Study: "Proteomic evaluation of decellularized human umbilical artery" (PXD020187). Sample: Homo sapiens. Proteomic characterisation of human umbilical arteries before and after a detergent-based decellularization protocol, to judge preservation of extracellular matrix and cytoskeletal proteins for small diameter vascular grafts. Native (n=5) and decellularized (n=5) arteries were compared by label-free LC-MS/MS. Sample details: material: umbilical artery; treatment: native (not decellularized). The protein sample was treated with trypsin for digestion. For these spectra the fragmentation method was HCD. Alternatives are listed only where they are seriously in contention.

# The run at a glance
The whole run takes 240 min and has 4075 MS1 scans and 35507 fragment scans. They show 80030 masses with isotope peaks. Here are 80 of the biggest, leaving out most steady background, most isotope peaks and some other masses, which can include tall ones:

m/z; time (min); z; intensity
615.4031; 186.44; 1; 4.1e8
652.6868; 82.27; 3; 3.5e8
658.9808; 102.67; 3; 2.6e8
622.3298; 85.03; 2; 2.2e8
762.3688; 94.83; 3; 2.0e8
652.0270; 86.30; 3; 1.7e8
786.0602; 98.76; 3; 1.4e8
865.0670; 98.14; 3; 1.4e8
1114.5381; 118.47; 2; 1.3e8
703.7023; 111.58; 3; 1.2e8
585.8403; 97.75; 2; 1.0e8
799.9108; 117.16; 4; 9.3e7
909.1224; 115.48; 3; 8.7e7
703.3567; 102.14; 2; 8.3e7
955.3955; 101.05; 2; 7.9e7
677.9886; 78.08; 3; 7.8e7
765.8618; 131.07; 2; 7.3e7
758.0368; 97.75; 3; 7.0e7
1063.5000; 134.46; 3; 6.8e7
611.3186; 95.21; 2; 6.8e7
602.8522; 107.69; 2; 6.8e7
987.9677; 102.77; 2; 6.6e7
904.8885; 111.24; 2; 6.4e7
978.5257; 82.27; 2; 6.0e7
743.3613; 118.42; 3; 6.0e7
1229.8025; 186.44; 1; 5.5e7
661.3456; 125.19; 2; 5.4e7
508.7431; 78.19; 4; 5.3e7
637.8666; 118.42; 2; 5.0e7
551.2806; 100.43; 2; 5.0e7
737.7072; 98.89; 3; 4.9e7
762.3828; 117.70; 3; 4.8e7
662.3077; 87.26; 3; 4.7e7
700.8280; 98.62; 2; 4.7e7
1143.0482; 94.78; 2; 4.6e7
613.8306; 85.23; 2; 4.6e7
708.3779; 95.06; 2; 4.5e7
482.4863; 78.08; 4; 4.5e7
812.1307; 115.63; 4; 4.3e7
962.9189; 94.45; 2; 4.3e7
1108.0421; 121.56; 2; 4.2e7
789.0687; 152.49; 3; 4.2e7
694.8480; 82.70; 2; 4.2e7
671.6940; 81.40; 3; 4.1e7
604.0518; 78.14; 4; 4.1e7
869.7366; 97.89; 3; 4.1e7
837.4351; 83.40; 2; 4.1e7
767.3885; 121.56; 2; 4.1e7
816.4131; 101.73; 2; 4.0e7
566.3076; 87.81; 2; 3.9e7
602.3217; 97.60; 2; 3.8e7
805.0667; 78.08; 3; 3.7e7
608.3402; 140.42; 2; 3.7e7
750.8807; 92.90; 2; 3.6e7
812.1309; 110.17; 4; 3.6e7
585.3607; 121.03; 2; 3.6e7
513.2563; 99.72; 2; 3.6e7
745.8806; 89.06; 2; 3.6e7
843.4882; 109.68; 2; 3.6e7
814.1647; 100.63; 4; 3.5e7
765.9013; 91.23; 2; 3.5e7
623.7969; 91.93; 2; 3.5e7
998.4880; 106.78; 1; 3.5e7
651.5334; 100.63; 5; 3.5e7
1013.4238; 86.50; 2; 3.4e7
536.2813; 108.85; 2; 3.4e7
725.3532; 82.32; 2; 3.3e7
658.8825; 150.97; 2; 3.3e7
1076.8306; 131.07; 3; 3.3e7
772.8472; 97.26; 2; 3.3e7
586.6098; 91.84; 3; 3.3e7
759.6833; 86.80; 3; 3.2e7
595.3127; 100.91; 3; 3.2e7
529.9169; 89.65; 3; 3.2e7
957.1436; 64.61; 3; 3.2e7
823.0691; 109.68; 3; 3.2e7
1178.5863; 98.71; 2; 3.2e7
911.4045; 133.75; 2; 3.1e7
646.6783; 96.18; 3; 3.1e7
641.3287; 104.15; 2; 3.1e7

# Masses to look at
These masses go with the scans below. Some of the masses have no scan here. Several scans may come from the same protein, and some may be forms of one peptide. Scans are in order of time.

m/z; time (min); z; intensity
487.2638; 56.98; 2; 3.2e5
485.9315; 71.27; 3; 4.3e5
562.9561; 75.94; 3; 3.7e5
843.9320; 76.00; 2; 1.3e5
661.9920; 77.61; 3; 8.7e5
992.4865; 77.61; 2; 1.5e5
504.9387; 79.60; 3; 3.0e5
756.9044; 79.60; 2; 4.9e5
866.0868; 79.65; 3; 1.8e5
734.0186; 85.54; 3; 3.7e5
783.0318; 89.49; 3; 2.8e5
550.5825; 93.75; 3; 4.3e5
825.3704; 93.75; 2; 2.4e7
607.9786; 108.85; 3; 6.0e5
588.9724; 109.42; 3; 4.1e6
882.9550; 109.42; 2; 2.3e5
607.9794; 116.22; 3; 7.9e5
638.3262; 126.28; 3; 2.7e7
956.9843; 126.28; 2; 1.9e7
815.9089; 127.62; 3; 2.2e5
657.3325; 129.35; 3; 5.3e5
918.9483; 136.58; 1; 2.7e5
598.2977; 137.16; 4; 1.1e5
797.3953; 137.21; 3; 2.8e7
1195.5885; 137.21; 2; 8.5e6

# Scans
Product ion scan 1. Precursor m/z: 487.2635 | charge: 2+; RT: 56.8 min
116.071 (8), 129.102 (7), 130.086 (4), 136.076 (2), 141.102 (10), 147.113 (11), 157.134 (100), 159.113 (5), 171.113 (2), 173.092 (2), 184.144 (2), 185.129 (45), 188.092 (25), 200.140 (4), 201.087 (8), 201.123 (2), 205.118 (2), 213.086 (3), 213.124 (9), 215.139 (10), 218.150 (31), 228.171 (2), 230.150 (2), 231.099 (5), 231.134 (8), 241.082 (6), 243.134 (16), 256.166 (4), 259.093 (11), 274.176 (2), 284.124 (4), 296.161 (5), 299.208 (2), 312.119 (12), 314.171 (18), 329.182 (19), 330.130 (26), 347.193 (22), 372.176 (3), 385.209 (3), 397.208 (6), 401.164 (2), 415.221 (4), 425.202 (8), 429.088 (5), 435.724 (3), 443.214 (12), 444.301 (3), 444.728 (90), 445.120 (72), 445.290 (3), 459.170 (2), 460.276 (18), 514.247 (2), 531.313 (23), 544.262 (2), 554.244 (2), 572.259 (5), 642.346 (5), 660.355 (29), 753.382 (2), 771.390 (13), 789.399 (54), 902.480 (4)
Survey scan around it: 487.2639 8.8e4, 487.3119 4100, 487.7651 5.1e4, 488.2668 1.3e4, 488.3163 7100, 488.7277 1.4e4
Fragment matches: 147.113 y1, 218.150 y2, 347.193 y3, 460.276 y4, 531.313 y5, 660.355 y6, 789.399 y7, 902.480 y8, 185.129 b2, 314.171 b3, 443.214 b4, 514.247 b5, 129.102 y1-18, 130.086 y1-17, 200.140 y2-18, 201.123 y2-17, 329.182 y3-18, 642.346 y6-18, 771.390 y7-18, 296.161 b3-18, 425.202 b4-18, 157.134 a2, 415.221 a4, 173.092 EA-28 internal, 201.087 EA internal, 215.139 LE-28 internal, 231.099 EE-28 internal, 241.082 EE-18 internal, 243.134 LE internal, 259.093 EE internal, 312.119 EEA-18 internal, 330.130 EEA internal, 372.176 LEE internal, 385.209 ALEA internal
Proposed peptide: ALEEALEAK
Estimated probability: 99%
From: Myosin-11 (MYH11, P35749) (or a close relative)

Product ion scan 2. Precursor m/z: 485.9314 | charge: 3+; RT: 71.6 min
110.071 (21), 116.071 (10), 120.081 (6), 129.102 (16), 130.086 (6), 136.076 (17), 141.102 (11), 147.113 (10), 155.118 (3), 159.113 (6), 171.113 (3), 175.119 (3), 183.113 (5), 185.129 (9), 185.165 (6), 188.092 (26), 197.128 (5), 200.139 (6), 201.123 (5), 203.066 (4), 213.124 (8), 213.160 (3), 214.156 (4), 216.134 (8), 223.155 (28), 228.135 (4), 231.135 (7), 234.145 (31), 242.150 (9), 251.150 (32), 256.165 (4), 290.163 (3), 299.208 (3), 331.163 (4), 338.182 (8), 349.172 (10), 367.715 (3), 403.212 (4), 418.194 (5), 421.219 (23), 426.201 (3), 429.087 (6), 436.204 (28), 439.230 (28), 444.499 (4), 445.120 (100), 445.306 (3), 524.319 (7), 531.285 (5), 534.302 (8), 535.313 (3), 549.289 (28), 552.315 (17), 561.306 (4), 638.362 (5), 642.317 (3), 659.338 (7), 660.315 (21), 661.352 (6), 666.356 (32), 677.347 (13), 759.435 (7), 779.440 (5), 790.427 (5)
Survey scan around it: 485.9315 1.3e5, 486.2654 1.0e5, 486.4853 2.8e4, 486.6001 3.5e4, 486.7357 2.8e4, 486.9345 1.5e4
Fragment matches: 147.113 y1, 234.145 y2, 349.172 y3, 436.204 y4, 549.289 y5, 677.347 y6, 790.427 y7, 251.150 b2, 338.182 b3, 439.230 b4, 552.315 b5, 666.356 b6, 779.440 b7, 129.102 y1-18, 130.086 y1-17, 216.134 y2-18, 331.163 y3-18, 418.194 y4-18, 659.338 y6-18, 660.315 y6-17, 421.219 b4-18, 534.302 b5-18, 223.155 a2, 524.319 a5, 638.362 a6, 183.113 IS-18 internal, 200.139 LN-28 internal, 201.123 IS internal, 203.066 SD internal, 214.156 IQ-28 internal, 228.135 LN internal, 242.150 IQ internal, 110.071 H immonium
Proposed peptide: HISTLNIQLSDSK
Estimated probability: 99%
From: Myosin-11 (MYH11, P35749)

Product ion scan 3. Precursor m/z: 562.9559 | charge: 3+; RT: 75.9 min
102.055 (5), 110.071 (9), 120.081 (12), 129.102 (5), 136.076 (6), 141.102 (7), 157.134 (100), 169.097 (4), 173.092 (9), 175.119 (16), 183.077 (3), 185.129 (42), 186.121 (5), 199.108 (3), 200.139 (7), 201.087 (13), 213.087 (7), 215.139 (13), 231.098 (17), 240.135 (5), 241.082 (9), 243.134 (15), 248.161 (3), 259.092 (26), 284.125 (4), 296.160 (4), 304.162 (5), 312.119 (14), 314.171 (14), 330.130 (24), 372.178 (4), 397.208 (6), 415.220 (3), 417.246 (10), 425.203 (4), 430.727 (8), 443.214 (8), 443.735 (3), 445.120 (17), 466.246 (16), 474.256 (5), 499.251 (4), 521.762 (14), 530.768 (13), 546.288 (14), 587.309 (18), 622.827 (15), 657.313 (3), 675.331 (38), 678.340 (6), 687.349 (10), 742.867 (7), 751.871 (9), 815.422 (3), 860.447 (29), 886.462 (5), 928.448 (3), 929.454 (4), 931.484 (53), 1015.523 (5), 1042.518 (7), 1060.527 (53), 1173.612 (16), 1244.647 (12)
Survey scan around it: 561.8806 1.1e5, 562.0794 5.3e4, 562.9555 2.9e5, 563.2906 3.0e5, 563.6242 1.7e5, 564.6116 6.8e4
Compared with scan 1, this peptide measures about 713.33 Da heavier. Recurring here: scan 1's b2, b3 and b4. Moved by the same mass: that scan's y1 to 860.447 (y6 here), y2 to 931.484 (y7 here), y3 to 1060.527 (y8 here), y4 to 1173.612 (y9 here), y5 to 1244.647 (y10 here).
Fragment matches: 175.119 y1, 304.162 y2, 417.246 y3, 546.288 y4, 675.331 y5, 860.447 y6, 430.727 y6(2+), 931.484 y7, 466.246 y7(2+), 1060.527 y8, 530.768 y8(2+), 1173.612 y9, 587.309 y9(2+), 1244.647 y10, 622.827 y10(2+), 687.349 y11(2+), 751.871 y12(2+), 185.129 b2, 314.171 b3, 443.214 b4, 1042.518 y8-18, 521.762 y8-18(2+), 678.340 y11-18(2+), 742.867 y12-18(2+), 296.160 b3-18, 425.203 b4-18, 157.134 a2, 415.220 a4, 173.092 EA-28 internal, 183.077 EA-18 internal, 201.087 EA internal, 215.139 LE-28 internal, 231.098 EE-28 internal, 241.082 EE-18 internal, 243.134 LE internal, 259.092 EE internal, 312.119 EEA-18 internal, 330.130 EEA internal, 372.178 LEE internal, 102.055 E immonium
Proposed peptide: ALEEALEAK[Carbamidomethyl]EELER
Estimated probability: 90%
From: Myosin-11 (MYH11, P35749)

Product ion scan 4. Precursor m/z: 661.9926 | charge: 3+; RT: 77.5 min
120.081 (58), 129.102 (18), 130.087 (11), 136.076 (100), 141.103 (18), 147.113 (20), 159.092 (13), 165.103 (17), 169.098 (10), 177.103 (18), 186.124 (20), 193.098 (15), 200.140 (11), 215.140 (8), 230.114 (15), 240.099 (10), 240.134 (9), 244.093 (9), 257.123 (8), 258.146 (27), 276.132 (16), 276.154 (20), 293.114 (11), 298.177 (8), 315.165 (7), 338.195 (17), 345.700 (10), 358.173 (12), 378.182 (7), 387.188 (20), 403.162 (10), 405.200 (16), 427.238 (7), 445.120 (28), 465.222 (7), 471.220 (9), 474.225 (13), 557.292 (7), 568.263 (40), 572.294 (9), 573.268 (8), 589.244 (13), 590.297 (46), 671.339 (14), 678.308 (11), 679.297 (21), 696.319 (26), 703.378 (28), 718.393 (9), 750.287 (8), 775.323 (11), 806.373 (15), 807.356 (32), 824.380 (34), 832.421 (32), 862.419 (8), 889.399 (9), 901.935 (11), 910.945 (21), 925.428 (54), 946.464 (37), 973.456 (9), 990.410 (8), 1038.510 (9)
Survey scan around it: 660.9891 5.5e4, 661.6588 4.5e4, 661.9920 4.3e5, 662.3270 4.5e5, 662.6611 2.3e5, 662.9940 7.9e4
Fragment matches: 147.113 y1, 276.154 y2, 405.200 y3, 568.263 y4, 696.319 y5, 824.380 y6, 925.428 y7, 1038.510 y8, 276.132 b2, 590.297 b4, 703.378 b5, 832.421 b6, 946.464 b7, 129.102 y1-18, 130.087 y1-17, 258.146 y2-18, 387.188 y3-18, 678.308 y5-18, 679.297 y5-17, 806.373 y6-18, 807.356 y6-17, 573.268 b4-17, 465.222 b7-17(2+), 215.140 LT internal, 230.114 TQ internal, 244.093 EN internal, 257.123 QQ internal, 293.114 YE internal, 315.165 K[Carbamidomethyl]E internal, 358.173 TQQ internal, 557.292 K[Carbamidomethyl]EIE internal, 120.081 F immonium, 136.076 Y immonium
Proposed peptide: FQK[Carbamidomethyl]EIENLTQQYEEK
Estimated probability: 45%
Not ruled out: [Carbamidomethyl]-FQKEIENLTQQYEEK (confidence 20%); another sequence or form (confidence 35%)
Positional isomers that this scan does not fully resolve.
From: Myosin-11 (MYH11, P35749), if the peptide is right

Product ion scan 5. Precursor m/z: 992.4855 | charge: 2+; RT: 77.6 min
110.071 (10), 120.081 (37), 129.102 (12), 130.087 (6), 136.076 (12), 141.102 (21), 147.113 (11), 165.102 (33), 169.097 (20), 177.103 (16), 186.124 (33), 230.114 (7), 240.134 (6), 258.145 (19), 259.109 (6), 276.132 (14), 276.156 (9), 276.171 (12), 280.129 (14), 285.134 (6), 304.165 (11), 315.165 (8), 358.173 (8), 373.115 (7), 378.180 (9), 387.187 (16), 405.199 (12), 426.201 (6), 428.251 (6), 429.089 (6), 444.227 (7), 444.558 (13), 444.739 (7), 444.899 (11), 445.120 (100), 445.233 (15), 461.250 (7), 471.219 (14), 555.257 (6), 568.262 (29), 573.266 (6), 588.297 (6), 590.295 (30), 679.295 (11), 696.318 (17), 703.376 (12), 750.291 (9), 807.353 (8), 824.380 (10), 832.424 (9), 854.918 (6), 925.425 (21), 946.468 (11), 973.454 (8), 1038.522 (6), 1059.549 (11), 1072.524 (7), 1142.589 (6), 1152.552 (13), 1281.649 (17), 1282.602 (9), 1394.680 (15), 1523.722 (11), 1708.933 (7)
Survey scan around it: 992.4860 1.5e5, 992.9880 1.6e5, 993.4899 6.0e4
Fragment matches: 147.113 y1, 276.156 y2, 405.199 y3, 568.262 y4, 696.318 y5, 824.380 y6, 925.425 y7, 1038.522 y8, 1152.552 y9, 1394.680 y11, 1523.722 y12, 276.132 b2, 461.250 b3, 590.295 b4, 703.376 b5, 832.424 b6, 946.468 b7, 1059.549 b8, 854.918 b13(2+), 129.102 y1-18, 130.087 y1-17, 258.145 y2-18, 387.187 y3-18, 679.295 y5-17, 807.353 y6-17, 259.109 b2-17, 444.227 b3-17, 573.266 b4-17, 1142.589 b9-18, 230.114 TQ internal, 315.165 K[Carbamidomethyl]E internal, 358.173 TQQ internal, 428.251 K[Carbamidomethyl]EI internal, 120.081 F immonium, 136.076 Y immonium
Proposed peptide: FQK[Carbamidomethyl]EIENLTQQYEEK
Estimated probability: 90%
From: Myosin-11 (MYH11, P35749)

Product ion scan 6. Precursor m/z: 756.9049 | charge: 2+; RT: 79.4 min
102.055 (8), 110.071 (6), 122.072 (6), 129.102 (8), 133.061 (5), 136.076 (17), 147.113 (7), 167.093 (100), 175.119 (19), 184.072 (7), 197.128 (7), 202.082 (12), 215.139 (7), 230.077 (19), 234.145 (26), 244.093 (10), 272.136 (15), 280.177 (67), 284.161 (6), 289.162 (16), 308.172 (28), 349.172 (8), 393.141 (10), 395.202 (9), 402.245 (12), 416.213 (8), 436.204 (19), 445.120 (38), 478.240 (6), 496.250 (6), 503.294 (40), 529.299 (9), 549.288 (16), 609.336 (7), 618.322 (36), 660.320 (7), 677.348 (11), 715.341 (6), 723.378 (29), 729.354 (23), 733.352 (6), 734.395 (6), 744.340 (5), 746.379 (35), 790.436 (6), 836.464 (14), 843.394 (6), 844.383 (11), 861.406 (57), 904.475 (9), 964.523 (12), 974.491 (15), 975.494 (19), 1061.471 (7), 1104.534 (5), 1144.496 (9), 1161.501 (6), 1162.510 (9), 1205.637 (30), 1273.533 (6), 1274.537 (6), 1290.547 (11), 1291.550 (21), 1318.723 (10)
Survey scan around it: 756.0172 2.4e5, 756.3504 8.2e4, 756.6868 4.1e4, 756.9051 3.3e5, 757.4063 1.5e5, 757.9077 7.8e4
Relative to scan 2, this peptide measures about 57.02 Da heavier. The peaks in common include scan 2's y1, y2, y3, y4, y5, y6 and y7. Shifted by that mass: scan 2's b2 to 308.172, b3 to 395.202, b4 to 496.250, b5 to 609.336, b6 to 723.378.
Fragment matches: 147.113 y1, 234.145 y2, 349.172 y3, 436.204 y4, 549.288 y5, 677.348 y6, 790.436 y7, 904.475 y8, 1205.637 y11, 1318.723 y12, 308.172 b2, 395.202 b3, 496.250 b4, 609.336 b5, 723.378 b6, 836.464 b7, 964.523 b8, 129.102 y1-18, 660.320 y6-17, 478.240 b4-18, 167.093 a1, 280.177 a2, 197.128 TL-18 internal, 215.139 TL internal, 416.213 STLN internal, 110.071 H immonium
Proposed peptide: [Carbamidomethyl]-HISTLNIQLSDSK
Estimated probability: 65%
Not ruled out: H[Carbamidomethyl]ISTLNIQLSDSK (confidence 25%)
Positional isomers that this scan does not fully resolve.
From: Myosin-11 (MYH11, P35749)

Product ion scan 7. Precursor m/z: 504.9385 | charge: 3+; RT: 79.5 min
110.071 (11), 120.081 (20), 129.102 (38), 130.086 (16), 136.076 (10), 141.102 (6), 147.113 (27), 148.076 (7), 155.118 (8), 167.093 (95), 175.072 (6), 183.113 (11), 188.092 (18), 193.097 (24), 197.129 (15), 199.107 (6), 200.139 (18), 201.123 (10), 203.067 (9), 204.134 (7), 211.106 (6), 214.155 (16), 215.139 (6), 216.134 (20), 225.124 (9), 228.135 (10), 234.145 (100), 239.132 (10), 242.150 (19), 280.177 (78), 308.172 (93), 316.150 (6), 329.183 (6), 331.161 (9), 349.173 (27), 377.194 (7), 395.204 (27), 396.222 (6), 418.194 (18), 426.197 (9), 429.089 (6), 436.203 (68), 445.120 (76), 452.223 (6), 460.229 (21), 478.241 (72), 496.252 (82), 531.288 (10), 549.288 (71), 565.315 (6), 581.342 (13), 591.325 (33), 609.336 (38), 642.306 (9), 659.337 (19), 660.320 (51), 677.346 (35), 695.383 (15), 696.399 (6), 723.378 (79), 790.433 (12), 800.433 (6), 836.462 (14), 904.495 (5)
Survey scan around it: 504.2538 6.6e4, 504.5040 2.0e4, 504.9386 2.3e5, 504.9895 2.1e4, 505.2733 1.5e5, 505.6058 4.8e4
Against scan 2, the neutral mass is about 57.02 Da heavier. Shared peaks include scan 2's y1, y2, y3, y4, y5, y6 and y7. Shifted by that mass: scan 2's b2 to 308.172, b3 to 395.204, b4 to 496.252, b5 to 609.336, b6 to 723.378.
Fragment matches: 147.113 y1, 234.145 y2, 349.173 y3, 436.203 y4, 549.288 y5, 677.346 y6, 790.433 y7, 308.172 b2, 395.204 b3, 496.252 b4, 609.336 b5, 723.378 b6, 836.462 b7, 129.102 y1-18, 130.086 y1-17, 216.134 y2-18, 331.161 y3-18, 418.194 y4-18, 659.337 y6-18, 660.320 y6-17, 377.194 b3-18, 478.241 b4-18, 591.325 b5-18, 167.093 a1, 280.177 a2, 581.342 a5, 695.383 a6, 175.072 SD-28 internal, 183.113 IS-18 internal, 197.129 TL-18 internal, 200.139 LN-28 internal, 201.123 IS internal, 203.067 SD internal, 214.155 IQ-28 internal, 215.139 TL internal, 228.135 LN internal, 242.150 IQ internal, 316.150 LSD internal, 329.183 TLN internal, 110.071 H immonium
Proposed peptide: [Carbamidomethyl]-HISTLNIQLSDSK
Estimated probability: 50%
Not ruled out: H[Carbamidomethyl]ISTLNIQLSDSK (confidence 20%); another sequence or form (confidence 30%)
Positional isomers that this scan does not fully resolve.
From: Myosin-11 (MYH11, P35749), if the peptide is right

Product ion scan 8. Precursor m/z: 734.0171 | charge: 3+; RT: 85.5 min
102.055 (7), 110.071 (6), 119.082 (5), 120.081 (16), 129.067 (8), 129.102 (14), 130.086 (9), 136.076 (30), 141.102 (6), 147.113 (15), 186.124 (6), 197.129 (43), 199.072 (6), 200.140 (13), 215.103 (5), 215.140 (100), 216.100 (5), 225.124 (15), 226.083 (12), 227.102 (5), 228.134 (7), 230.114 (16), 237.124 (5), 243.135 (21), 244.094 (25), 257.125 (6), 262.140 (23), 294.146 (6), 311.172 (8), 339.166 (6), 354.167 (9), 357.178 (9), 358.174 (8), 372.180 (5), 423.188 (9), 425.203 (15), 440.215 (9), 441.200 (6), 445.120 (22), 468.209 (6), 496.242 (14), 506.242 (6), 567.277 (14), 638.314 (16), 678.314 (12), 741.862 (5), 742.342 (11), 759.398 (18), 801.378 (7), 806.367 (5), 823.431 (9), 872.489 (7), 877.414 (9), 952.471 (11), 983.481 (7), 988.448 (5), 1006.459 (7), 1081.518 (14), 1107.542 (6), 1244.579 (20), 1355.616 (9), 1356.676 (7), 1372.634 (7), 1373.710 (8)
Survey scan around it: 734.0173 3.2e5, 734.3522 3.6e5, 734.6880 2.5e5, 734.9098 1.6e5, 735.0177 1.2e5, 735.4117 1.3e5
Fragment matches: 147.113 y1, 262.140 y2, 425.203 y3, 496.242 y4, 567.277 y5, 638.314 y6, 823.431 y7, 952.471 y8, 1081.518 y9, 1244.579 y10, 1372.634 y11, 801.378 y13(2+), 243.135 b2, 372.180 b3, 129.102 y1-18, 130.086 y1-17, 1355.616 y11-17, 678.314 y11-17(2+), 742.342 y12-17(2+), 225.124 b2-18, 354.167 b3-18, 468.209 b4-18, 102.055 a1, 215.140 a2, 200.140 NL-28 internal, 216.100 EN-28 internal, 226.083 EN-18 internal, 228.134 NL internal, 230.114 TQ internal, 244.094 EN internal, 257.125 QQ internal, 339.166 IEN-18 internal, 357.178 IEN internal, 358.174 TQQ internal, 136.076 Y immonium
Proposed peptide: EIENLTQQYEEK[Carbamidomethyl]AAAYDK
Estimated probability: 90%
From: Myosin-11 (MYH11, P35749)

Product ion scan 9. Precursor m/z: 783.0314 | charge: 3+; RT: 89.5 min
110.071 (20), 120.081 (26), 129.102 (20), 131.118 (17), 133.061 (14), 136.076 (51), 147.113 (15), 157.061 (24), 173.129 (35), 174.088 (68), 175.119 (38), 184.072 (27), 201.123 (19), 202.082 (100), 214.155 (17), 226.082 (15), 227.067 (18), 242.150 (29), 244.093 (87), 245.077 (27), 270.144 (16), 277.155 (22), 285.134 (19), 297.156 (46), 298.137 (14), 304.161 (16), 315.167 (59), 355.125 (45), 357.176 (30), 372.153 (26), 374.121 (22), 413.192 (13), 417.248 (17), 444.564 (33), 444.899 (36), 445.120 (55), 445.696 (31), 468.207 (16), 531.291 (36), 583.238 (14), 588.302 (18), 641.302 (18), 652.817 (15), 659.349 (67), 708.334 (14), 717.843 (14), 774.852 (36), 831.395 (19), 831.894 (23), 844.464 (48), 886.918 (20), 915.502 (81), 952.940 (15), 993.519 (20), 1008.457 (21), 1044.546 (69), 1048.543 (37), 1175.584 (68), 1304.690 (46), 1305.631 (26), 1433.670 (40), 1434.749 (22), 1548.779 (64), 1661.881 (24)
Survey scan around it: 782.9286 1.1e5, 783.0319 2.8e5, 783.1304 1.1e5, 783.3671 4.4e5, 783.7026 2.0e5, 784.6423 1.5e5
Fragment matches: 175.119 y1, 304.161 y2, 417.248 y3, 531.291 y4, 659.349 y5, 844.464 y6, 915.502 y7, 1044.546 y8, 1175.584 y9, 588.302 y9(2+), 652.817 y10(2+), 1433.670 y11, 774.852 y12(2+), 831.395 y13(2+), 952.940 y15(2+), 202.082 b2, 315.167 b3, 708.334 y11-18(2+), 886.918 y14-17(2+), 1008.457 y16-17(2+), 184.072 b2-18, 297.156 b3-18, 298.137 b3-17, 174.088 a2, 173.129 SL-28 internal, 201.123 SL internal, 214.155 LQ-28 internal, 227.067 DE-18 internal, 242.150 LQ internal, 244.093 QD internal, 245.077 DE internal, 357.176 LQD internal, 372.153 QDQ internal, 374.121 DEE internal, 831.894 y13(2+) M+1
Proposed peptide: NSLQDQLDEEMEAK[Carbamidomethyl]QNLER
Estimated probability: 90%
From: Myosin-11 (MYH11, P35749)

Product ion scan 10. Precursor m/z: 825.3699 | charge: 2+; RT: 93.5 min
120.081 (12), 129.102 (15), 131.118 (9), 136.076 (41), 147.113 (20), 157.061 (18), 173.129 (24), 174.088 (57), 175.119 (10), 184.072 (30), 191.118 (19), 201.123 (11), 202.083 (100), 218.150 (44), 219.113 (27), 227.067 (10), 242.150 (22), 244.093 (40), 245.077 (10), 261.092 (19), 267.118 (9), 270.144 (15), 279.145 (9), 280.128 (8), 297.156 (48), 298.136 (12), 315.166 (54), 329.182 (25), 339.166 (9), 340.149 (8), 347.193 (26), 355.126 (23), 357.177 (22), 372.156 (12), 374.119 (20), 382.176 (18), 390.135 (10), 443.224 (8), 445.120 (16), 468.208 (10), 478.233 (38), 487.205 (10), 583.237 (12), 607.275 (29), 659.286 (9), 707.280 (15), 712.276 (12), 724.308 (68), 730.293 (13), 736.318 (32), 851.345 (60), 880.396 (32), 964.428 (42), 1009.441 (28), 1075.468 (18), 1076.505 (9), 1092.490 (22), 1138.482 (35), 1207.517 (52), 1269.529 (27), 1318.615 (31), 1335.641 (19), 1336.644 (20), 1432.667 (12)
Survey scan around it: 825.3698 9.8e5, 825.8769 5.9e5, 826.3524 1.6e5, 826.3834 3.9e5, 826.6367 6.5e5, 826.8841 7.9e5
Relative to scan 9, this peptide measures about 697.35 Da lighter. Recurring here: that scan's b2 and b3. Shifted by that mass: scan 9's y6 to 147.113 (y1 here), y7 to 218.150 (y2 here), y8 to 347.193 (y3 here), y9 to 478.233 (y4 here), y11 to 736.318 (y6 here).
Fragment matches: 147.113 y1, 218.150 y2, 347.193 y3, 478.233 y4, 607.275 y5, 736.318 y6, 851.345 y7, 964.428 y8, 1092.490 y9, 1207.517 y10, 202.083 b2, 315.166 b3, 443.224 b4, 129.102 y1-18, 201.123 y2-17, 329.182 y3-18, 1075.468 y9-17, 659.286 y11-18(2+), 184.072 b2-18, 297.156 b3-18, 174.088 a2, 227.067 DE-18 internal, 242.150 LQ internal, 244.093 QD internal, 245.077 DE internal, 261.092 EM internal, 357.177 LQD internal, 374.119 DEE internal, 390.135 EEM internal, 487.205 LDEE internal
Proposed peptide: NSLQDQLDEEMEAK
Estimated probability: 99%
From: Myosin-11 (MYH11, P35749)

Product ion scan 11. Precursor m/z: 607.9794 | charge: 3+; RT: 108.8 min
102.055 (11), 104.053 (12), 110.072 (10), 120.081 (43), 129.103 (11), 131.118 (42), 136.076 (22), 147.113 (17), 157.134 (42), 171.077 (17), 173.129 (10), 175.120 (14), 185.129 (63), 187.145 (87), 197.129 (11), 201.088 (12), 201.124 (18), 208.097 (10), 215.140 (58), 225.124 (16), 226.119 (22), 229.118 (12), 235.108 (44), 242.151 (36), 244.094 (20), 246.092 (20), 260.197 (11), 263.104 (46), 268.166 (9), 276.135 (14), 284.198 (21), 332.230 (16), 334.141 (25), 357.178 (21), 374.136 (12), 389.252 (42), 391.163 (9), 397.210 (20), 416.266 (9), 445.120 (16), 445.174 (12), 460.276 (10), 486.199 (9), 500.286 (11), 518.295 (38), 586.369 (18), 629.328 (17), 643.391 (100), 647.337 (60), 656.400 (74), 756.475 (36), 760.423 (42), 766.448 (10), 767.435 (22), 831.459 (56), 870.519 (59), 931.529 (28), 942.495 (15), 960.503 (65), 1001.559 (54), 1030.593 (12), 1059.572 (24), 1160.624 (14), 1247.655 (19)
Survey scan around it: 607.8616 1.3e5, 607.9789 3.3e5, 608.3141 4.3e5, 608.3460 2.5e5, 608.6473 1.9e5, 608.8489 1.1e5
Fragment matches: 147.113 y1, 332.230 y2, 389.252 y3, 518.295 y4, 647.337 y5, 760.423 y6, 831.459 y7, 960.503 y8, 1059.572 y9, 1160.624 y10, 1247.655 y11, 242.151 b2, 357.178 b3, 129.103 y1-18, 500.286 y4-18, 629.328 y5-18, 942.495 y8-18, 225.124 b2-17, 334.141 DFA internal, 391.163 QDF internal, 102.055 E immonium, 120.081 F immonium
Proposed peptide: LQDFASTVEALEEGK[Carbamidomethyl]K
Estimated probability: 90%
From: Myosin-11 (MYH11, P35749)

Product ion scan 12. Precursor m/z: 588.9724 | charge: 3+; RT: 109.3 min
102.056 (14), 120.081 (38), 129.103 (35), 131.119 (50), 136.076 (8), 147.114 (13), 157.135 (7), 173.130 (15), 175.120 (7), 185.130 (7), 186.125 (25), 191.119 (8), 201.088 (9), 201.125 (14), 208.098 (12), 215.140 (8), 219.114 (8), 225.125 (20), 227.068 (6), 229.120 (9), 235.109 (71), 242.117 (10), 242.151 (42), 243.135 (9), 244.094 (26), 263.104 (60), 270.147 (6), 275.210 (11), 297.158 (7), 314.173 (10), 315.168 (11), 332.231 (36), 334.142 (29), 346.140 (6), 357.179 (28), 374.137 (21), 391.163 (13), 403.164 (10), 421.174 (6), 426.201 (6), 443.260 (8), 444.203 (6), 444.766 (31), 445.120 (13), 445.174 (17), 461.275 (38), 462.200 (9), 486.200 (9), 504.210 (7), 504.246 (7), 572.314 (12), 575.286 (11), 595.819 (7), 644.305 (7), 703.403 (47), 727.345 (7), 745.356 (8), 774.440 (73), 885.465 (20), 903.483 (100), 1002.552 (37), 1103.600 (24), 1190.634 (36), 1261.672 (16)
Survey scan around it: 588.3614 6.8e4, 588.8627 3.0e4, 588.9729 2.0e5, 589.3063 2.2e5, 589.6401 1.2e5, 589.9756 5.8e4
Against scan 11, the neutral mass is about 57.02 Da lighter. Shared peaks include scan 11's b2, b3 and y1. Moved by the same mass: scan 11's y2 to 275.210, y3 to 332.231, y4 to 461.275, y6 to 703.403, y7 to 774.440.
Fragment matches: 147.114 y1, 275.210 y2, 332.231 y3, 461.275 y4, 703.403 y6, 774.440 y7, 903.483 y8, 1002.552 y9, 1103.600 y10, 1190.634 y11, 595.819 y11(2+), 1261.672 y12, 242.151 b2, 357.179 b3, 504.246 b4, 575.286 b5, 129.103 y1-18, 443.260 y4-18, 885.465 y8-18, 225.125 b2-17, 644.305 b6-18, 745.356 b7-18, 157.135 AL-28 internal, 173.130 TV-28 internal, 185.130 AL internal, 186.125 GK internal, 191.119 FA-28 internal, 201.088 EA internal, 201.125 TV internal, 215.140 LE-28 internal, 219.114 FA internal, 229.120 VE internal, 235.109 DF-28 internal, 243.135 LE internal, 244.094 QD internal, 263.104 DF internal, 297.158 EGK-18 internal, 314.173 EAL internal, 315.168 EGK internal, 334.142 DFA internal, 391.163 QDF internal, 421.174 DFAS internal, 462.200 QDFA internal, 102.056 E immonium, 120.081 F immonium
Proposed peptide: LQDFASTVEALEEGKK
Estimated probability: 99%
From: Myosin-11 (MYH11, P35749)

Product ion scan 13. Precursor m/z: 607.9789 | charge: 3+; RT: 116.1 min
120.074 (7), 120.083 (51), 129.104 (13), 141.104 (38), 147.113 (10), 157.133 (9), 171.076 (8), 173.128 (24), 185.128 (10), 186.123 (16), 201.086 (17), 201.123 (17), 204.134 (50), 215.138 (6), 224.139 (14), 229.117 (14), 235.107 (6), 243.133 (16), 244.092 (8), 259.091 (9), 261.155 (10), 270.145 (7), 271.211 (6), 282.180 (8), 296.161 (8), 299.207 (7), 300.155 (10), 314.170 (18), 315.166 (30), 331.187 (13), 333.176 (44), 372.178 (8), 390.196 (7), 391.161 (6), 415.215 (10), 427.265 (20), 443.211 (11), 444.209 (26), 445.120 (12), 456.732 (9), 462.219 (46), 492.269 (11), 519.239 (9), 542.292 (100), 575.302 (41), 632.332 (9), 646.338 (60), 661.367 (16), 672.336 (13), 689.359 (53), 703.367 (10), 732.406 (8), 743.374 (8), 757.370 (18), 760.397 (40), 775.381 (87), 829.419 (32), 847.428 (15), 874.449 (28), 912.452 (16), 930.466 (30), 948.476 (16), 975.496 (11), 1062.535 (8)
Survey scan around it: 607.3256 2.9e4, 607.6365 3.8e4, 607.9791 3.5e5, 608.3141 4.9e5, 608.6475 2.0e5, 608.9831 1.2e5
Fragment matches: 147.113 y1, 204.134 y2, 333.176 y3, 462.219 y4, 575.302 y5, 646.338 y6, 775.381 y7, 874.449 y8, 975.496 y9, 1062.535 y10, 186.123 b1, 299.207 b2, 427.265 b3, 542.292 b4, 689.359 b5, 760.397 b6, 847.428 b7, 948.476 b8, 315.166 y3-18, 444.209 y4-18, 757.370 y7-18, 282.180 b2-17, 141.104 b2-18(2+), 672.336 b5-17, 743.374 b6-17, 829.419 b7-18, 415.215 b7-18(2+), 930.466 b8-18, 271.211 a2, 661.367 a5, 732.406 a6, 157.133 AL-28 internal, 173.128 TV-28 internal, 185.128 AL internal, 201.086 EA internal, 201.123 TV internal, 215.138 LE-28 internal, 229.117 VE internal, 243.133 LE internal, 244.092 QD internal, 259.091 EE internal, 296.161 EAL-18 internal, 300.155 VEA internal, 314.170 EAL internal, 372.178 LEE internal, 391.161 QDF internal, 443.211 EALE internal, 120.083 F immonium
Proposed peptide: [Carbamidomethyl]-KLQDFASTVEALEEGK
Estimated probability: 70%
Not ruled out: K[Carbamidomethyl]LQDFASTVEALEEGK (confidence 20%)
Positional isomers that this scan does not fully resolve.
From: Myosin-11 (MYH11, P35749)

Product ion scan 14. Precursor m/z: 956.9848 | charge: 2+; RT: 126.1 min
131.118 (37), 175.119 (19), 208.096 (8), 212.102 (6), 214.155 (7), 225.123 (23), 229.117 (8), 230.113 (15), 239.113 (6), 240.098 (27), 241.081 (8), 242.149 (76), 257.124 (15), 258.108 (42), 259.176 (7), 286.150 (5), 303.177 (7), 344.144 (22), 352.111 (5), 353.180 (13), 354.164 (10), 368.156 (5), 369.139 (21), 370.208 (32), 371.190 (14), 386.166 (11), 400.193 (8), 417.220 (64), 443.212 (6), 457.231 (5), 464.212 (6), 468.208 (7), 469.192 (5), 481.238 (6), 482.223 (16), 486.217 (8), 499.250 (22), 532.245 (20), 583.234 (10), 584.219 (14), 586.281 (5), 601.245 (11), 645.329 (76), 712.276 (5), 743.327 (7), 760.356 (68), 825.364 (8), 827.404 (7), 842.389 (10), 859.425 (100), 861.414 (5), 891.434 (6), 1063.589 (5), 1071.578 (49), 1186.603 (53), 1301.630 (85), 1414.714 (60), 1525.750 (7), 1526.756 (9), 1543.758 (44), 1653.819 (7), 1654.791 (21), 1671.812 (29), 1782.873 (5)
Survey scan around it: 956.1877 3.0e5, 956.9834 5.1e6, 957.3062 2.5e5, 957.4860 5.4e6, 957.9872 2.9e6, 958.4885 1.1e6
Fragment matches: 175.119 y1, 303.177 y2, 417.220 y3, 532.245 y4, 645.329 y5, 760.356 y6, 859.425 y7, 1071.578 y9, 1186.603 y10, 1301.630 y11, 1414.714 y12, 1543.758 y13, 1671.812 y14, 242.149 b2, 370.208 b3, 499.250 b4, 842.389 b7, 286.150 y2-17, 400.193 y3-17, 743.327 y6-17, 1525.750 y13-18, 1654.791 y14-17, 827.404 y14-18(2+), 891.434 y15-18(2+), 225.123 b2-17, 353.180 b3-17, 481.238 b4-18, 482.223 b4-17, 825.364 b7-17, 214.155 a2, 229.117 LD internal, 230.113 QE-28 internal, 240.098 QE-18 internal, 257.124 QQ internal, 258.108 QE internal, 344.144 LDD internal, 368.156 QQE-18 internal, 371.190 QEL internal, 386.166 QQE internal, 443.212 DDLV internal, 457.231 LDDL internal, 486.217 QELD internal, 1526.756 y13-18 M+1
Proposed peptide: LQQELDDLVVDLDNQR
Estimated probability: 99%
From: Myosin-11 (MYH11, P35749)

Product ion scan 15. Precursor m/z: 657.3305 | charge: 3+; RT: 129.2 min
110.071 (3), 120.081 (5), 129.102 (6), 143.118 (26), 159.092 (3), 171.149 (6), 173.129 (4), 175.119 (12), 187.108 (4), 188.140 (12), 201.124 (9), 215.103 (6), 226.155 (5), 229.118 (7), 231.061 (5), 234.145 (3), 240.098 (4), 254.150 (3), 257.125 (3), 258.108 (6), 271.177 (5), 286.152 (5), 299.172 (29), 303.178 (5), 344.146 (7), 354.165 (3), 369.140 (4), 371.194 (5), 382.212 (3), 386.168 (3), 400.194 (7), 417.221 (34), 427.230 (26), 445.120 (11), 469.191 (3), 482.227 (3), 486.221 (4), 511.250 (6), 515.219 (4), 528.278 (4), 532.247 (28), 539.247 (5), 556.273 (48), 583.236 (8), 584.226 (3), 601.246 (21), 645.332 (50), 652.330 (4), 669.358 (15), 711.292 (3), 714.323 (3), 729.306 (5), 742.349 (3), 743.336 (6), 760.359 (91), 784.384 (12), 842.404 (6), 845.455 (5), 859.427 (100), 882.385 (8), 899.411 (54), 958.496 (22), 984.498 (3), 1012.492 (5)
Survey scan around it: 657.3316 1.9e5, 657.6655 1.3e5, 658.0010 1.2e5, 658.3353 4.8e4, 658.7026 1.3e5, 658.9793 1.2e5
Compared with scan 14, this peptide measures about 57.01 Da heavier. The peaks in common include that scan's y1, y2, y3, y4, y5, y6 and y7. Moved by the same mass: that scan's b2 to 299.172, b3 to 427.230, b4 to 556.273, b7 to 899.411.
Fragment matches: 175.119 y1, 303.178 y2, 417.221 y3, 532.247 y4, 645.332 y5, 760.359 y6, 859.427 y7, 958.496 y8, 299.172 b2, 427.230 b3, 556.273 b4, 669.358 b5, 784.384 b6, 899.411 b7, 1012.492 b8, 286.152 y2-17, 400.194 y3-17, 515.219 y4-17, 742.349 y6-18, 743.336 y6-17, 842.404 y7-17, 539.247 b4-17, 652.330 b5-17, 882.385 b7-17, 143.118 a1, 271.177 a2, 528.278 a4, 984.498 a8, 187.108 VD-28 internal, 201.124 LD-28 internal, 215.103 VD internal, 229.118 LD internal, 231.061 DD internal, 240.098 QE-18 internal, 257.125 QQ internal, 258.108 QE internal, 344.146 LDD internal, 371.194 QEL internal, 386.168 QQE internal, 486.221 QELD internal
Proposed peptide: [Carbamidomethyl]-LQQELDDLVVDLDNQR
Estimated probability: 75%
Not ruled out: another sequence or form (confidence 25%)
From: Myosin-11 (MYH11, P35749), if the peptide is right

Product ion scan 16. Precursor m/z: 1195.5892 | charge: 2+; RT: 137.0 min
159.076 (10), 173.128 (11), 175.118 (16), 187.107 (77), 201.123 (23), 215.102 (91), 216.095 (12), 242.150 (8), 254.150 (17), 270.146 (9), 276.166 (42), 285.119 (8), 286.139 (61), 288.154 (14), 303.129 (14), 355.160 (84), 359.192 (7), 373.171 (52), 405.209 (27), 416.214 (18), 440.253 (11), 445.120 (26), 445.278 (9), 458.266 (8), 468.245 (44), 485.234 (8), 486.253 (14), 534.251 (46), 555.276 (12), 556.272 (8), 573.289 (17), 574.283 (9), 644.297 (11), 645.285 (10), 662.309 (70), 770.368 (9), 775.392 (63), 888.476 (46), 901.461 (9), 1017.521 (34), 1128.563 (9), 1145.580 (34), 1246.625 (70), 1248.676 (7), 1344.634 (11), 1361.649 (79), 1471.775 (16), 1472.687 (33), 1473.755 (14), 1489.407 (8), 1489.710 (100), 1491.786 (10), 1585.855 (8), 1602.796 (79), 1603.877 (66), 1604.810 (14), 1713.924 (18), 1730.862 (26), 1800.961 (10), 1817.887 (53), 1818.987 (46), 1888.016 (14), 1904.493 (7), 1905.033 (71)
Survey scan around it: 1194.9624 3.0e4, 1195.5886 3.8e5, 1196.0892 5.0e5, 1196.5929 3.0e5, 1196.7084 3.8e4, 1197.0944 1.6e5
Fragment matches: 175.118 y1, 276.166 y2, 405.209 y3, 534.251 y4, 662.309 y5, 775.392 y6, 888.476 y7, 1017.521 y8, 1145.580 y9, 1246.625 y10, 1361.649 y11, 1489.710 y12, 1602.796 y13, 1730.862 y14, 1817.887 y15, 215.102 b2, 286.139 b3, 373.171 b4, 486.253 b5, 573.289 b6, 901.461 b9, 644.297 y5-18, 645.285 y5-17, 1344.634 y11-17, 1472.687 y12-17, 355.160 b4-18, 468.245 b5-18, 555.276 b6-18, 770.368 b8-18, 187.107 a2, 159.076 AS internal, 173.128 SL-28 internal, 201.123 SL internal, 242.150 QL internal, 270.146 SLS-18 internal, 285.119 SSQ-18 internal, 288.154 SLS internal, 303.129 SSQ internal, 359.192 ASLS internal, 416.214 LSSQ internal, 485.234 QLQD internal
Proposed peptide: DVASLSSQLQDTQELLQEETR
Estimated probability: 99%
From: Myosin-11 (MYH11, P35749)

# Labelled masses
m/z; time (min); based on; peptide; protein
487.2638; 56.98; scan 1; ALEEALEAK; MYH11 (or a close relative)
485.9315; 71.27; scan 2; HISTLNIQLSDSK; MYH11
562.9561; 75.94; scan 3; ALEEALEAK[Carbamidomethyl]EELER; MYH11
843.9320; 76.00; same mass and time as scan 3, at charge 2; ALEEALEAK[Carbamidomethyl]EELER; MYH11
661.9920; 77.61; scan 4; FQK[Carbamidomethyl]EIENLTQQYEEK (only a guess); MYH11, if the peptide is right
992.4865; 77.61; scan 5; FQK[Carbamidomethyl]EIENLTQQYEEK; MYH11
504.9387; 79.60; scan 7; [Carbamidomethyl]-HISTLNIQLSDSK (uncertain); MYH11, if the peptide is right
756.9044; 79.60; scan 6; [Carbamidomethyl]-HISTLNIQLSDSK (site uncertain); MYH11
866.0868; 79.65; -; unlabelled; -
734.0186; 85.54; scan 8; EIENLTQQYEEK[Carbamidomethyl]AAAYDK; MYH11
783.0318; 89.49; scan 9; NSLQDQLDEEMEAK[Carbamidomethyl]QNLER; MYH11
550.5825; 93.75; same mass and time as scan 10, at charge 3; NSLQDQLDEEMEAK; MYH11
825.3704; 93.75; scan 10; NSLQDQLDEEMEAK; MYH11
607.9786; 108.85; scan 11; LQDFASTVEALEEGK[Carbamidomethyl]K; MYH11
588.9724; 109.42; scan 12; LQDFASTVEALEEGKK; MYH11
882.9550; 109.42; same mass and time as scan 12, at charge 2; LQDFASTVEALEEGKK; MYH11
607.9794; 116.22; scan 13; [Carbamidomethyl]-KLQDFASTVEALEEGK (site uncertain); MYH11
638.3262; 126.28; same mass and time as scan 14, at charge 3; LQQELDDLVVDLDNQR; MYH11
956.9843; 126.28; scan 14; LQQELDDLVVDLDNQR; MYH11
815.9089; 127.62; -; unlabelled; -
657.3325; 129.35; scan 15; [Carbamidomethyl]-LQQELDDLVVDLDNQR (uncertain); MYH11, if the peptide is right
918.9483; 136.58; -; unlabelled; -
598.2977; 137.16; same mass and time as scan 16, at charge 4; DVASLSSQLQDTQELLQEETR; MYH11
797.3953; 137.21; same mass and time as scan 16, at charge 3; DVASLSSQLQDTQELLQEETR; MYH11
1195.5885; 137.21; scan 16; DVASLSSQLQDTQELLQEETR; MYH11

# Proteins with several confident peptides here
- Scans 1, 2, 3, 5, 6, 8, 9, 10, 11, 12, 13, 14 and 16: 11 peptides of Myosin-11 (MYH11, P35749). These scans cover residues 1309-1329, 1346-1377, 1379-1395, 1397-1417, 1425-1440 and 1491-1504 of its 1972 residues. 1 of the peptides could also come from a close relative. Scans 4, 7 and 15 may belong here too.